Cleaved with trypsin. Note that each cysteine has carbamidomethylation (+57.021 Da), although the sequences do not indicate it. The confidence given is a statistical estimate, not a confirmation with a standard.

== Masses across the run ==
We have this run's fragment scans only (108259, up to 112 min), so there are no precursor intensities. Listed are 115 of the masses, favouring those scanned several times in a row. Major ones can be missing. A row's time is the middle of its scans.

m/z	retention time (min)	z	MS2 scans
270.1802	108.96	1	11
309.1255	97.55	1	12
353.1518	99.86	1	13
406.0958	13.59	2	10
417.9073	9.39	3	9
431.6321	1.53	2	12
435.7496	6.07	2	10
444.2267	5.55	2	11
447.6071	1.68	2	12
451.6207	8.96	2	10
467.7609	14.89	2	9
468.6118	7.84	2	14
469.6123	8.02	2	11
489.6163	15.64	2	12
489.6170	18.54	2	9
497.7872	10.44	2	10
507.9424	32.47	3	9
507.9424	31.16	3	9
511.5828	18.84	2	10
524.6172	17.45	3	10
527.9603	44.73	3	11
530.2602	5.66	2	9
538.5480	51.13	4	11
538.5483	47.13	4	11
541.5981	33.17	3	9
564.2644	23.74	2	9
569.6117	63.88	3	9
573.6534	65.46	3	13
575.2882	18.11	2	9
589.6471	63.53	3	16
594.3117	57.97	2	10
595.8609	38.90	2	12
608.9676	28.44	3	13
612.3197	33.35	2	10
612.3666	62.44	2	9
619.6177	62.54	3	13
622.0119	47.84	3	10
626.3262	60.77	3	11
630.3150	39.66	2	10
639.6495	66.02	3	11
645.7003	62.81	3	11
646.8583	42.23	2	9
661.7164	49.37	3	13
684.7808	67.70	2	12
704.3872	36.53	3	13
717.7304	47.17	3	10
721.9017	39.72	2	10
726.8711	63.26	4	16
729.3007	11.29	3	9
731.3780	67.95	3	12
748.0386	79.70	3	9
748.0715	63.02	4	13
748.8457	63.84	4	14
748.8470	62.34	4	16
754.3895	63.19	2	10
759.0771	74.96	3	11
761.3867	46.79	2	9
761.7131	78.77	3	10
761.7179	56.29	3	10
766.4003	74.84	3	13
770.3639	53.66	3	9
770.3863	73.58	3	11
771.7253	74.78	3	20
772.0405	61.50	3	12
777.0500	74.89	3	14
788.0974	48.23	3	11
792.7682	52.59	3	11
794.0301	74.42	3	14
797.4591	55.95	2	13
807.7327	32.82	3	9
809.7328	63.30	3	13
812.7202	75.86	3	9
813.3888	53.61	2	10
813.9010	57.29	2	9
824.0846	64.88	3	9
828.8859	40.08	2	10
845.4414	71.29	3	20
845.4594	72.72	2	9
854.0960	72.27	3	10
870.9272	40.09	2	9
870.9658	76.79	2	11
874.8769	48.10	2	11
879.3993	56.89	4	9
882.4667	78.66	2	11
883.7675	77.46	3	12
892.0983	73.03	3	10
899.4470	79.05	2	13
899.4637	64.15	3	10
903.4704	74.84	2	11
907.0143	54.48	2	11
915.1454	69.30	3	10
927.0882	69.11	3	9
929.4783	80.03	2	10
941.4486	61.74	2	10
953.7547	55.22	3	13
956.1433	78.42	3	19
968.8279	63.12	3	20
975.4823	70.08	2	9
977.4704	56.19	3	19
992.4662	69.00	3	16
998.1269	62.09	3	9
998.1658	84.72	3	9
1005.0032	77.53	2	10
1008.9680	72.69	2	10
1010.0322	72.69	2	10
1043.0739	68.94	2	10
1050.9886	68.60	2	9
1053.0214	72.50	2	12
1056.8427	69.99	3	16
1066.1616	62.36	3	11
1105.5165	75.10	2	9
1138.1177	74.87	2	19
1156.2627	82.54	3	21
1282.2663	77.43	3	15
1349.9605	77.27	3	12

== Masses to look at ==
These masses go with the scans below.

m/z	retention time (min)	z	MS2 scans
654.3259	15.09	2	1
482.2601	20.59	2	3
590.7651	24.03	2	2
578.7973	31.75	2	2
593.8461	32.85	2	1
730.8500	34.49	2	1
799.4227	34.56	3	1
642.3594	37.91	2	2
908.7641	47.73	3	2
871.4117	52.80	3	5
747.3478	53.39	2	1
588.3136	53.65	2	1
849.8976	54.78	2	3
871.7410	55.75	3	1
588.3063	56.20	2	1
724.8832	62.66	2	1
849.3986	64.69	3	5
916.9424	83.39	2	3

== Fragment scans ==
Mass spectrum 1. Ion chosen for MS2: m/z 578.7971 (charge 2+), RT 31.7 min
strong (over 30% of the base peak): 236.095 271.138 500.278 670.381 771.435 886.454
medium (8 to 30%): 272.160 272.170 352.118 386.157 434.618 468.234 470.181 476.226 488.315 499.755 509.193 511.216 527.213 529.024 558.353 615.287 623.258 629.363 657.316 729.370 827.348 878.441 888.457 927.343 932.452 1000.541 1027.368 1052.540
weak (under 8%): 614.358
Candidate: NGVDTGILDPR - 0.99
Peak identities: 271.138 is b3, 272.160 is int. TGI, 272.170 is y2, 386.157 is b4, 470.181 is b5-NH3, 500.278 is y4, 527.213 is b6-NH3, 657.316 is b7, 670.381 is y6, 771.435 is y7, 886.454 is y8

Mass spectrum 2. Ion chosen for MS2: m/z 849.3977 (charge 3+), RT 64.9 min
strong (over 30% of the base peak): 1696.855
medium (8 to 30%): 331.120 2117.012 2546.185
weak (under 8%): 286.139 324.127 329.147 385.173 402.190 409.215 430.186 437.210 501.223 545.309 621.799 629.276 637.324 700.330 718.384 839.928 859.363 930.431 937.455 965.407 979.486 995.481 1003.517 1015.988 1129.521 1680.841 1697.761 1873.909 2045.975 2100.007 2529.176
Candidate: TNDVAGDGTTTATVLAQAMVHEGMR - 0.90
Peak identities: 286.139 is int. DVA, 324.127 is int. HEG, 331.120 is b3, 430.186 is b4, 501.223 is b5, 621.799 is y11++, 629.276 is y5, 930.431 is y8, 937.455 is y18++, 1129.521 is y10, 1873.909 is y18, 2045.975 is y20, 2100.007 is y21-NH3, 2117.012 is y21, 2546.185 is precursor

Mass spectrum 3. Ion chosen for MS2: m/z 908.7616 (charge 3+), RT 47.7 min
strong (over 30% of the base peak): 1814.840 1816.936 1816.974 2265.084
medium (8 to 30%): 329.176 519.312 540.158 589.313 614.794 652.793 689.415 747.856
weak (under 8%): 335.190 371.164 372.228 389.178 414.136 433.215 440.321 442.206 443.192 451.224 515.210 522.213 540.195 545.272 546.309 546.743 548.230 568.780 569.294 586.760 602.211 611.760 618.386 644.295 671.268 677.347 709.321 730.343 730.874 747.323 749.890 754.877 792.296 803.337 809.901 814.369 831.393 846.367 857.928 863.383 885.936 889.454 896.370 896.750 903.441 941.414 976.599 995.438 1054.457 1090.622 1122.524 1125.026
Candidate: VTQMPTADGSTTNSENGGSSLAVLASTK - 0.90
Peak identities: 329.176 is b3, 335.190 is y3, 442.206 is b4-H2O, 443.192 is b4-NH3, 519.312 is y5, 618.386 is y6, 689.415 is y7, 809.901 is y17-NH3++, 903.441 is y19-H2O++, 1090.622 is y12, 2265.084 is y24

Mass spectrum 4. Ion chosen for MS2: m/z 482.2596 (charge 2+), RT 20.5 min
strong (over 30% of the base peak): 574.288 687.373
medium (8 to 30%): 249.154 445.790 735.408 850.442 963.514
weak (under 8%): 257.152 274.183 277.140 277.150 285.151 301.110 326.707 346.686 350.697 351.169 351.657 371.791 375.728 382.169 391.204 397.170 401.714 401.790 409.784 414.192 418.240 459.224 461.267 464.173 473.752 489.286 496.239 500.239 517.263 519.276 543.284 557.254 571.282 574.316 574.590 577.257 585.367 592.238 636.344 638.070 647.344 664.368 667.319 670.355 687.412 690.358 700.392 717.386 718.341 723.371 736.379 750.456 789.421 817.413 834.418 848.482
Candidate: LYIGNEVR - 0.99
Peak identities: 249.154 is a2, 274.183 is y2, 277.150 is b2, 285.151 is int. IGN, 301.110 is int. GNE, 414.192 is int. IGNE, 473.752 is precursor-NH3++, 500.239 is y4-NH3, 517.263 is y4, 543.284 is b5-H2O, 557.254 is y5-NH3, 574.288 is y5, 670.355 is y6-NH3, 687.373 is y6, 690.358 is b6, 789.421 is b7, 850.442 is y7, 963.514 is precursor

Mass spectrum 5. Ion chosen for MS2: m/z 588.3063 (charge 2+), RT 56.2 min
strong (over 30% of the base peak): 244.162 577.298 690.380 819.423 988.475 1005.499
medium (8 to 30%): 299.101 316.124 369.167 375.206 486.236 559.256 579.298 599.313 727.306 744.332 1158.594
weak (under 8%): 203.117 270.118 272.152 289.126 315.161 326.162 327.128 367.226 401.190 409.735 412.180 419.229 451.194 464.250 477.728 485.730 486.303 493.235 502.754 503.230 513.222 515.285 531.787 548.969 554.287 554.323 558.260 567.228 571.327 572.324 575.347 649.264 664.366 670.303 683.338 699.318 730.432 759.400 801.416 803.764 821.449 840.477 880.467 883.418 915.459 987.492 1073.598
Candidate: GLWEITTMPK - 0.99
Peak identities: 244.162 is y2, 375.206 is y3, 486.236 is b4, 577.298 is y5, 579.298 is precursor-H2O++, 599.313 is b5, 690.380 is y6, 801.416 is b7, 819.423 is y7, 987.492 is y8-H2O, 988.475 is y8-NH3, 1005.499 is y8

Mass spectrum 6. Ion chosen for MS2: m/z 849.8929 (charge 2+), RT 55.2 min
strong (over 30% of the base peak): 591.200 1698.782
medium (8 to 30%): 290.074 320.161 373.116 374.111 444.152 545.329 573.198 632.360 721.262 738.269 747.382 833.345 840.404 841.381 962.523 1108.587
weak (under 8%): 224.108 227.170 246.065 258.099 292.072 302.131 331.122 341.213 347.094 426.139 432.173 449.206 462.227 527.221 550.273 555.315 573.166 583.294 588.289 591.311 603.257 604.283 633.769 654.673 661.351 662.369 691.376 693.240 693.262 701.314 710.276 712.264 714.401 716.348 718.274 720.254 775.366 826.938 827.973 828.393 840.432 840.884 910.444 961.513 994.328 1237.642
Candidate: ECTAEFLTDSVAEVK - 0.90
Peak identities: 302.131 is int. TAE, 373.116 is b3-H2O, 444.152 is b4-H2O, 545.329 is y5, 573.198 is b5-H2O, 591.200 is b5, 632.360 is y6, 710.276 is a6, 720.254 is b6-H2O, 738.269 is b6, 747.382 is y7, 833.345 is b7-H2O, 840.884 is precursor-H2O++, 841.381 is precursor-NH3++, 961.513 is y9, 1108.587 is y10, 1237.642 is y11, 1698.782 is precursor

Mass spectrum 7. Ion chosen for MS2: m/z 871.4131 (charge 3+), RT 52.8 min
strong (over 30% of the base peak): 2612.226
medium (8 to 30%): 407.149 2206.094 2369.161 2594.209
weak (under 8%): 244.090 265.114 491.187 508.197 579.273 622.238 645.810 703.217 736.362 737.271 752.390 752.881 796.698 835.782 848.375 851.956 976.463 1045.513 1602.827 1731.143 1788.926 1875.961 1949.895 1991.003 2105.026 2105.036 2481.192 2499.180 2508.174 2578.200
Candidate: NEYTNDSSVVLTDVVKPGDTMEAK - 0.90
Peak identities: 244.090 is b2, 407.149 is b3, 491.187 is b4-NH3, 508.197 is b4, 579.273 is y5, 622.238 is b5, 737.271 is b6, 752.390 is y14++, 848.375 is y8, 976.463 is y9, 1602.827 is y15, 1788.926 is y17, 1875.961 is y18, 1991.003 is y19, 2105.036 is y20, 2206.094 is y21, 2369.161 is y22, 2481.192 is y23-NH3, 2612.226 is precursor

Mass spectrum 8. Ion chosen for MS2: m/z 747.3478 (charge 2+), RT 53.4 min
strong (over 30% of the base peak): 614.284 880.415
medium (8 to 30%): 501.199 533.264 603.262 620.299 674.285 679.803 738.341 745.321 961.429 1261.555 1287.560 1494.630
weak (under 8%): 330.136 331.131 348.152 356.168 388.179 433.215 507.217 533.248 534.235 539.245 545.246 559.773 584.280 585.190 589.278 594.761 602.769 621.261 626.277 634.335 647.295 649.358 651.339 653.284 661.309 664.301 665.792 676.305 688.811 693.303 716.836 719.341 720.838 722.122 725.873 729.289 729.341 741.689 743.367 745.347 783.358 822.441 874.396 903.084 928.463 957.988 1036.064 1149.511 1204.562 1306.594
Candidate: RDNDIPYSWGTAV - 0.99
Peak identities: 348.152 is int. PYS, 356.168 is b6++, 501.199 is b4, 533.264 is y5, 602.769 is b10++, 614.284 is b5, 620.299 is y6, 653.284 is b11++, 679.803 is b12-H2O++, 688.811 is b12++, 738.341 is precursor-H2O++, 783.358 is y7, 874.396 is b7, 880.415 is y8, 961.429 is b8, 1204.562 is y11-H2O, 1287.560 is b11-H2O

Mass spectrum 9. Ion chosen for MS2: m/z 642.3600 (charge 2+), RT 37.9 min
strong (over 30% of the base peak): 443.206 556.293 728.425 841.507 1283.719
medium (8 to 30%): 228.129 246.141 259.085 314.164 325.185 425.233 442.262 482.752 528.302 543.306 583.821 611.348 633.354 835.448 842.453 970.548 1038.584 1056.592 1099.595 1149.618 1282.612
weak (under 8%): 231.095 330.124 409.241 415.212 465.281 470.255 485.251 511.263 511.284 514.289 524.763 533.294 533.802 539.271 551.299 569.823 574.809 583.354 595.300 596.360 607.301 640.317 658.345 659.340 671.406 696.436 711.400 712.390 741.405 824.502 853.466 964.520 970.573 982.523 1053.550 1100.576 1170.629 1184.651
Candidate: IAEEIGKTPVQV - 0.99
Peak identities: 246.141 is y2, 314.164 is b3, 325.185 is int. PVQ, 330.124 is int. AEE, 415.212 is a4, 425.233 is y4-NH3, 442.262 is y4, 443.206 is b4, 470.255 is b9++, 511.284 is b10-NH3++, 528.302 is a5, 543.306 is y5, 556.293 is b5, 574.809 is b11-H2O++, 583.821 is b11++, 595.300 is b6-H2O, 633.354 is precursor-H2O++, 671.406 is y6, 711.400 is y7-NH3, 728.425 is y7, 741.405 is b7, 841.507 is y8, 842.453 is b8, 970.548 is y9, 1038.584 is b10, 1099.595 is y10, 1149.618 is b11-NH3, 1170.629 is y11

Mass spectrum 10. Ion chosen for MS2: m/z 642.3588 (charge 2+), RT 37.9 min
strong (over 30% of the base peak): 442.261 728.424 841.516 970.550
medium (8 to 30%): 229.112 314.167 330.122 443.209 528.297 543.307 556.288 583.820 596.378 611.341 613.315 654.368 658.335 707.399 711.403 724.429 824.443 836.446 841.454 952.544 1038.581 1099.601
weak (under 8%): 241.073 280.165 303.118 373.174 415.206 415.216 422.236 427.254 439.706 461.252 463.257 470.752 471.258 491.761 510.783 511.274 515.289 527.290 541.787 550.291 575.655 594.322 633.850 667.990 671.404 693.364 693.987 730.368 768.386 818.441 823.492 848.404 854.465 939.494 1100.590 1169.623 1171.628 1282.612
The same precursor as scan 9 and at about the same time. Recurring here: scan 9's b11++, y4, y5, y6, y7, y8, y9 and y10.
Candidate: IAEEIGKTPVQV - 0.99
Peak identities: 314.167 is b3, 415.216 is a4, 442.261 is y4, 443.209 is b4, 461.252 is b9-H2O++, 510.783 is b10-H2O++, 511.274 is b10-NH3++, 528.297 is a5, 541.787 is y10-NH3++, 543.307 is y5, 550.291 is y10++, 556.288 is b5, 583.820 is b11++, 613.315 is b6, 633.850 is precursor-NH3++, 654.368 is y6-NH3, 671.404 is y6, 711.403 is y7-NH3, 728.424 is y7, 823.492 is y8-H2O, 824.443 is b8-H2O, 841.516 is y8, 939.494 is b9, 952.544 is y9-H2O, 970.550 is y9, 1038.581 is b10, 1099.601 is y10

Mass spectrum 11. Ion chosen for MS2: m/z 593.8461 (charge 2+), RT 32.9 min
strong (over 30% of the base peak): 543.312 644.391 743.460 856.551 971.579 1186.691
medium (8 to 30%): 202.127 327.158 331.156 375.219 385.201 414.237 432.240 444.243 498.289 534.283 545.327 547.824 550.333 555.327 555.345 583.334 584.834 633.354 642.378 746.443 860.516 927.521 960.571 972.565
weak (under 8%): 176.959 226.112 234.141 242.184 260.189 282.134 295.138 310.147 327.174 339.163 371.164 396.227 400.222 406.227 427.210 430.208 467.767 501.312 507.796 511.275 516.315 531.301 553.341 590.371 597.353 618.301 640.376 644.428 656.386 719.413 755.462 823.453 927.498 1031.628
Candidate: SKDLVVIGDIK - 0.99
Peak identities: 242.184 is y2-H2O, 331.156 is b3, 375.219 is y3, 414.237 is y4-H2O, 427.210 is b4-NH3, 432.240 is y4, 444.243 is b4, 543.312 is b5, 545.327 is y5, 550.333 is y10++, 642.378 is b6, 644.391 is y6, 743.460 is y7, 755.462 is b7, 856.551 is y8, 927.521 is b9, 971.579 is y9, 1186.691 is precursor

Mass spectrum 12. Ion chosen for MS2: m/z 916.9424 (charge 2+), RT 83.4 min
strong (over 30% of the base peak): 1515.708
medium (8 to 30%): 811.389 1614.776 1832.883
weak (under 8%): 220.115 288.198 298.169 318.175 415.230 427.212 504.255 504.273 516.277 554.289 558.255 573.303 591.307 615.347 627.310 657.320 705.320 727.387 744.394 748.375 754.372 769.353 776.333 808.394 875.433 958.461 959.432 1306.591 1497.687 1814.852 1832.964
Candidate: AFVPLSEMFGYSTDLR - 0.99
Peak identities: 288.198 is y2, 318.175 is b3, 415.230 is b4, 504.273 is y4, 558.255 is int. PLSEM, 573.303 is y5-H2O, 591.307 is y5, 615.347 is b6, 705.320 is int. PLSEMF, 744.394 is b7, 754.372 is y6, 811.389 is y7, 875.433 is b8, 958.461 is y8, 1497.687 is y13-H2O, 1515.708 is y13, 1614.776 is y14, 1832.883 is precursor

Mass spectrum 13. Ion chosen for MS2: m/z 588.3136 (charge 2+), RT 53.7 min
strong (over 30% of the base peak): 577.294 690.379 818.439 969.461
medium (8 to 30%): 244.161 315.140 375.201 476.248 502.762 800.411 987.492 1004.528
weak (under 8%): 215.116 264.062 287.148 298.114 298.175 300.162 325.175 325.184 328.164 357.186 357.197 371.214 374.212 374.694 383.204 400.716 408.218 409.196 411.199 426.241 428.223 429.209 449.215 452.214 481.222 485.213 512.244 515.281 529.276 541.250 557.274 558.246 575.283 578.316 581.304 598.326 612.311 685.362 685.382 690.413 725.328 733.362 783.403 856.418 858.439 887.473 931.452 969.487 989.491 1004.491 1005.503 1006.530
Candidate: GLWQITTMPK as its M+1 isotope - 0.90
Peak identities: 244.161 is y2, 287.148 is int. WQ-CO, 315.140 is int. WQ, 357.197 is b3, 375.201 is y3, 400.716 is y7-H2O++, 428.223 is int. LWQ, 476.248 is y4, 502.762 is y8++, 577.294 is y5, 581.304 is b5-NH3, 598.326 is b5, 690.379 is y6, 783.403 is b7-NH3, 800.411 is b7, 818.439 is y7, 931.452 is b8, 987.492 is y8-NH3, 1004.528 is y8

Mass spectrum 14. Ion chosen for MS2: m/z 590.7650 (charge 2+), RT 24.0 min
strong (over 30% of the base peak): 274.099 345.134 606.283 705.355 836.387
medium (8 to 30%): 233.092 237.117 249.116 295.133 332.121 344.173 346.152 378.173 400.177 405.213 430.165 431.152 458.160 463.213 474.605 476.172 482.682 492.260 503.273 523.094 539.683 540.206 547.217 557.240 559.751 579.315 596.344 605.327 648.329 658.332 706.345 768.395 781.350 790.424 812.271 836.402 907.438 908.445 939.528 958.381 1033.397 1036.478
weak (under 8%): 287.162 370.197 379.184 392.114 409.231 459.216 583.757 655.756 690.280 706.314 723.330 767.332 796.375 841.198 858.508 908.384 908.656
Candidate: SGEAMVDLACK - 0.99
Peak identities: 274.099 is b3, 295.133 is y5-NH3++, 344.173 is y6-H2O++, 345.134 is b4, 378.173 is y3, 458.160 is b5-H2O, 476.172 is b5, 557.240 is b6-H2O, 606.283 is y5, 690.280 is b7, 705.355 is y6, 836.402 is y7, 907.438 is y8, 1036.478 is y9

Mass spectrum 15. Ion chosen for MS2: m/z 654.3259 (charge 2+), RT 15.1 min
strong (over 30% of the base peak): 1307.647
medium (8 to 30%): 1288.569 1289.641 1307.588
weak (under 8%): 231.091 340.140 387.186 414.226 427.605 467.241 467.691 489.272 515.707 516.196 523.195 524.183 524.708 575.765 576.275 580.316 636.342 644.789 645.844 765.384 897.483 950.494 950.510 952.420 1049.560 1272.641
Candidate: EEVGKEFNVTR - 0.90
Peak identities: 467.241 is y8-NH3++, 489.272 is y4, 636.342 is y5, 765.384 is y6, 950.510 is y8, 1049.560 is y9, 1307.647 is precursor

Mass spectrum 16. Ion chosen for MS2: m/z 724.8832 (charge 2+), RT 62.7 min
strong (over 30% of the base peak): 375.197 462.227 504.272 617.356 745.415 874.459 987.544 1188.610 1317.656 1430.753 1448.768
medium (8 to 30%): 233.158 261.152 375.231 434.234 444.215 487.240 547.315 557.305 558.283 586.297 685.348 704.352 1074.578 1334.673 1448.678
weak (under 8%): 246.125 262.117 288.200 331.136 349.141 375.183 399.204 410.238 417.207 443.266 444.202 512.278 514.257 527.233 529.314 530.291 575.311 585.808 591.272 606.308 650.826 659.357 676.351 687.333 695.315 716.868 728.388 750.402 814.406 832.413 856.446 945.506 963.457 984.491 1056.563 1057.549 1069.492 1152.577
Candidate: IFNSLEQLESIR - 0.99
Peak identities: 233.158 is a2, 261.152 is b2, 262.117 is int. FN, 288.200 is y2, 375.197 is b3, 375.231 is y3, 434.234 is a4, 444.202 is int. NSLE, 444.215 is b4-H2O, 462.227 is b4, 487.240 is y4-NH3, 504.272 is y4, 547.315 is a5, 557.305 is b5-H2O, 558.283 is b5-NH3, 575.311 is b5, 585.808 is y10-H2O++, 586.297 is y10-NH3++, 617.356 is y5, 687.333 is b6-NH3, 704.352 is b6, 728.388 is y6-NH3, 745.415 is y6, 814.406 is b7-H2O, 832.413 is b7, 856.446 is y7-H2O, 874.459 is y7, 945.506 is b8, 987.544 is y8, 1056.563 is y9-H2O, 1057.549 is y9-NH3, 1074.578 is y9, 1188.610 is y10, 1317.656 is y11-H2O, 1448.768 is precursor

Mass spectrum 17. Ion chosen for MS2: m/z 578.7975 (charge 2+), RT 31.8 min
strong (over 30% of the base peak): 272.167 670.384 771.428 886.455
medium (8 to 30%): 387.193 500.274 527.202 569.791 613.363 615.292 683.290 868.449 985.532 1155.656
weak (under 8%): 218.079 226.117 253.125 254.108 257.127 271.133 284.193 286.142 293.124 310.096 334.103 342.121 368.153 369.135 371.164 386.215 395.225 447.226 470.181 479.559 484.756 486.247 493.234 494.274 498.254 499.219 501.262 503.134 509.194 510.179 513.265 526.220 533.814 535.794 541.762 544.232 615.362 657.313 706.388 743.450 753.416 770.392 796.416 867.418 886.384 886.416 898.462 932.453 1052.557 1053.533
Same precursor as scan 1 and at about the same time. Shared peaks include that scan's b3, b7, y2, y4, y6, y7 and y8.
Candidate: NGVDTGILDPR - 0.99
Peak identities: 253.125 is b3-H2O, 254.108 is b3-NH3, 271.133 is b3, 272.167 is y2, 284.193 is int. GIL, 368.153 is b4-H2O, 369.135 is b4-NH3, 386.215 is y7++, 387.193 is y3, 470.181 is b5-NH3, 484.756 is y9-NH3++, 500.274 is y4, 513.265 is y10-NH3++, 526.220 is b6-H2O, 527.202 is b6-NH3, 544.232 is b6, 569.791 is precursor-H2O++, 613.363 is y5, 657.313 is b7, 670.384 is y6, 753.416 is y7-H2O, 770.392 is b8, 771.428 is y7, 867.418 is b9-H2O, 868.449 is y8-H2O, 886.455 is y8, 985.532 is y9

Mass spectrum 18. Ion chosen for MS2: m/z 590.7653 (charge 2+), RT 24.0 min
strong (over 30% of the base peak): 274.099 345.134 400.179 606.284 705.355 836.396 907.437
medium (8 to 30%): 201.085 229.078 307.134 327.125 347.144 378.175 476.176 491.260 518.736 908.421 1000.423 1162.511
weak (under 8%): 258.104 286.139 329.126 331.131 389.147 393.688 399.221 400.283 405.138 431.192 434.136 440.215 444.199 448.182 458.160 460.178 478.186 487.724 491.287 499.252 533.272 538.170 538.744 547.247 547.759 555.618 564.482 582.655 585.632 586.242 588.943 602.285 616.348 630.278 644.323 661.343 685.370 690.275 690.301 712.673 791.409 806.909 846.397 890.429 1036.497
The same precursor as scan 14 and at about the same time. Shared peaks include scan 14's b4, b5, b7, y3, y5, y6, y7 and y8.
Candidate: SGEAMVDLACK - 0.99
Peak identities: 201.085 is int. EA, 258.104 is int. GEA, 274.099 is b3, 327.125 is b4-H2O, 345.134 is b4, 378.175 is y3, 389.147 is int. GEAM, 399.221 is int. VDLA, 431.192 is int. EAMV, 448.182 is a5, 458.160 is b5-H2O, 460.178 is int. DLAC, 476.176 is b5, 491.260 is y4, 518.736 is y9++, 538.744 is y10-NH3++, 547.247 is y10++, 606.284 is y5, 690.275 is b7, 705.355 is y6, 836.396 is y7, 907.437 is y8

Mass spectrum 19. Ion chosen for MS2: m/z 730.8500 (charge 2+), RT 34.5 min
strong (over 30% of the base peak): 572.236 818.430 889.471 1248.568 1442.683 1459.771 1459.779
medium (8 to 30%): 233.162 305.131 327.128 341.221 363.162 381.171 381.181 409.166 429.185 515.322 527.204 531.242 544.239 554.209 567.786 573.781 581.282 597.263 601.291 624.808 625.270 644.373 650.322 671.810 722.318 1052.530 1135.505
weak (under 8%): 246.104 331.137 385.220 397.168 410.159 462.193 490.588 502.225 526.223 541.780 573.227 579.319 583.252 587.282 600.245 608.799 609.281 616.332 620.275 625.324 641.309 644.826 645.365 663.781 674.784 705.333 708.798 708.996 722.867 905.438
Candidate: SGTYYASSELNLR - 0.99
Peak identities: 246.104 is b3, 385.220 is y3-NH3, 409.166 is b4, 515.322 is y4, 544.239 is a5, 572.236 is b5, 625.270 is b6-H2O, 644.373 is y5, 650.322 is y11-NH3++, 818.430 is y7, 889.471 is y8, 1052.530 is y9

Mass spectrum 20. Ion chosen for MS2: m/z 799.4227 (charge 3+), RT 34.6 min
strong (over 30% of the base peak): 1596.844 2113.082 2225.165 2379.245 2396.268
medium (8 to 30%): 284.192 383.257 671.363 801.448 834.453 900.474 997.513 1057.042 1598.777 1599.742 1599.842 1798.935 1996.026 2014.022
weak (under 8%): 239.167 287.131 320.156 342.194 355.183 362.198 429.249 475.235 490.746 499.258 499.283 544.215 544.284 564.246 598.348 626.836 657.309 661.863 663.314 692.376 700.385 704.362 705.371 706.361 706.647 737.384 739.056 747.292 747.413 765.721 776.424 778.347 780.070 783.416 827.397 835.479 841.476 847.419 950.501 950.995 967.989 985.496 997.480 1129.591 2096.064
Candidate: AVIVNTPHNPTGVVYSEETIKK - 0.90
Peak identities: 284.192 is b3, 383.257 is b4, 490.746 is y8-NH3++, 499.258 is y8++, 598.348 is b6, 626.836 is y11++, 700.385 is b14++, 747.413 is y6, 834.453 is y7, 950.501 is y17++, 950.995 is y17++ M+1, 997.513 is y8, 1057.042 is y19++, 1798.935 is y16, 1996.026 is y18-H2O, 2014.022 is y18, 2096.064 is y19-NH3, 2113.082 is y19, 2396.268 is precursor

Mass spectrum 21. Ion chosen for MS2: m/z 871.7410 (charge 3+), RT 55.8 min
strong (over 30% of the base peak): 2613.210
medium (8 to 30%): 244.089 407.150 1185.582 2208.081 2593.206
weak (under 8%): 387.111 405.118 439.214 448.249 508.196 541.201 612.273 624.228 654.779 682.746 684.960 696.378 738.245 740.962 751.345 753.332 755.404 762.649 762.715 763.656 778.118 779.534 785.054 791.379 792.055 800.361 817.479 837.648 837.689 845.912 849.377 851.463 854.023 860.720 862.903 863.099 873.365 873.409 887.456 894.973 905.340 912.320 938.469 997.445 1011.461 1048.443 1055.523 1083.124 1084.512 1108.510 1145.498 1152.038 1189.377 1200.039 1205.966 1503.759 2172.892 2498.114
Relative to scan 7, the neutral mass is about 0.98 Da heavier. The peaks in common include scan 7's b2, b3 and b4. Moved by the same mass: scan 7's b6 to 738.245.
Candidate: NEYTN(deam)DSSVVLTDVVKPGDTMEAK - 0.85 / anything else - 0.15
Peak identities: 244.089 is b2, 407.150 is b3, 508.196 is b4, 738.245 is b6, 851.463 is y16++, 894.973 is y17++, 912.320 is b8, 938.469 is y18++, 1185.582 is y22++, 1503.759 is y14, 2613.210 is precursor

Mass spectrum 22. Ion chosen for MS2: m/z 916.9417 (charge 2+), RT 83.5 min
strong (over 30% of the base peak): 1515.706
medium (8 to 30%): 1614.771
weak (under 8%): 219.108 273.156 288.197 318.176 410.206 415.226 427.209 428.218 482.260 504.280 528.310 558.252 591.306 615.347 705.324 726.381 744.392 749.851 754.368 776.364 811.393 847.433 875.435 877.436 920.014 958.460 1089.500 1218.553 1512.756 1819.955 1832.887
The same precursor as scan 12 and at about the same time. Shared peaks include scan 12's b8, y4, y5, y6, y7, y8, y13 and y14.
Candidate: AFVPLSEMFGYSTDLR - 0.99
Peak identities: 318.176 is b3, 415.226 is b4, 504.280 is y4, 528.310 is b5, 591.306 is y5, 615.347 is b6, 705.324 is int. PLSEMF, 726.381 is b7-H2O, 744.392 is b7, 749.851 is y13-NH3++, 754.368 is y6, 811.393 is y7, 847.433 is a8, 875.435 is b8, 958.460 is y8, 1089.500 is y9, 1218.553 is y10, 1515.706 is y13, 1614.771 is y14, 1832.887 is precursor

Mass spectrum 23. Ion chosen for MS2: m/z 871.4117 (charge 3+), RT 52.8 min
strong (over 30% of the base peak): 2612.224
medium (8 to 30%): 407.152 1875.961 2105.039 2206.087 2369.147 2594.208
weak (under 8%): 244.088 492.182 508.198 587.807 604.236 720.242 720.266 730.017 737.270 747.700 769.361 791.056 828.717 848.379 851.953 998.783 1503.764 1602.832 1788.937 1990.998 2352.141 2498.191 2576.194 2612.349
The same precursor as scan 7 and at about the same time. Shared peaks include that scan's y8, y15, y17, y18, y19, y20, y21 and y22.
Candidate: NEYTNDSSVVLTDVVKPGDTMEAK - 0.90
Peak identities: 244.088 is b2, 407.152 is b3, 508.198 is b4, 587.807 is y11++, 604.236 is b5-H2O, 720.242 is b6-NH3, 737.270 is b6, 848.379 is y8, 1503.764 is y14, 1602.832 is y15, 1788.937 is y17, 1875.961 is y18, 1990.998 is y19, 2105.039 is y20, 2206.087 is y21, 2352.141 is y22-NH3, 2369.147 is y22, 2498.191 is y23, 2612.224 is precursor

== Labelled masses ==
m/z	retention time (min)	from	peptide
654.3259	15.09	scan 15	EEVGKEFNVTR
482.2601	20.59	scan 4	LYIGNEVR
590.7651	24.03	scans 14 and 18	SGEAMVDLACK
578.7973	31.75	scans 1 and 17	NGVDTGILDPR
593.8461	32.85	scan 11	SKDLVVIGDIK
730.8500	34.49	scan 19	SGTYYASSELNLR
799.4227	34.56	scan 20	AVIVNTPHNPTGVVYSEETIKK
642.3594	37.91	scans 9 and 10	IAEEIGKTPVQV
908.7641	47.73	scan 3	VTQMPTADGSTTNSENGGSSLAVLASTK
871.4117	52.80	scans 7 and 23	NEYTNDSSVVLTDVVKPGDTMEAK
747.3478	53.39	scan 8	RDNDIPYSWGTAV
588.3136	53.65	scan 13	GLWQITTMPK as its M+1 isotope
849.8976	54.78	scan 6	ECTAEFLTDSVAEVK
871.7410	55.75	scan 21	NEYTN(deam)DSSVVLTDVVKPGDTMEAK
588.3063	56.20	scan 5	GLWEITTMPK
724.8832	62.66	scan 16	IFNSLEQLESIR
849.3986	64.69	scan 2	TNDVAGDGTTTATVLAQAMVHEGMR
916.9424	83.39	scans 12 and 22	AFVPLSEMFGYSTDLR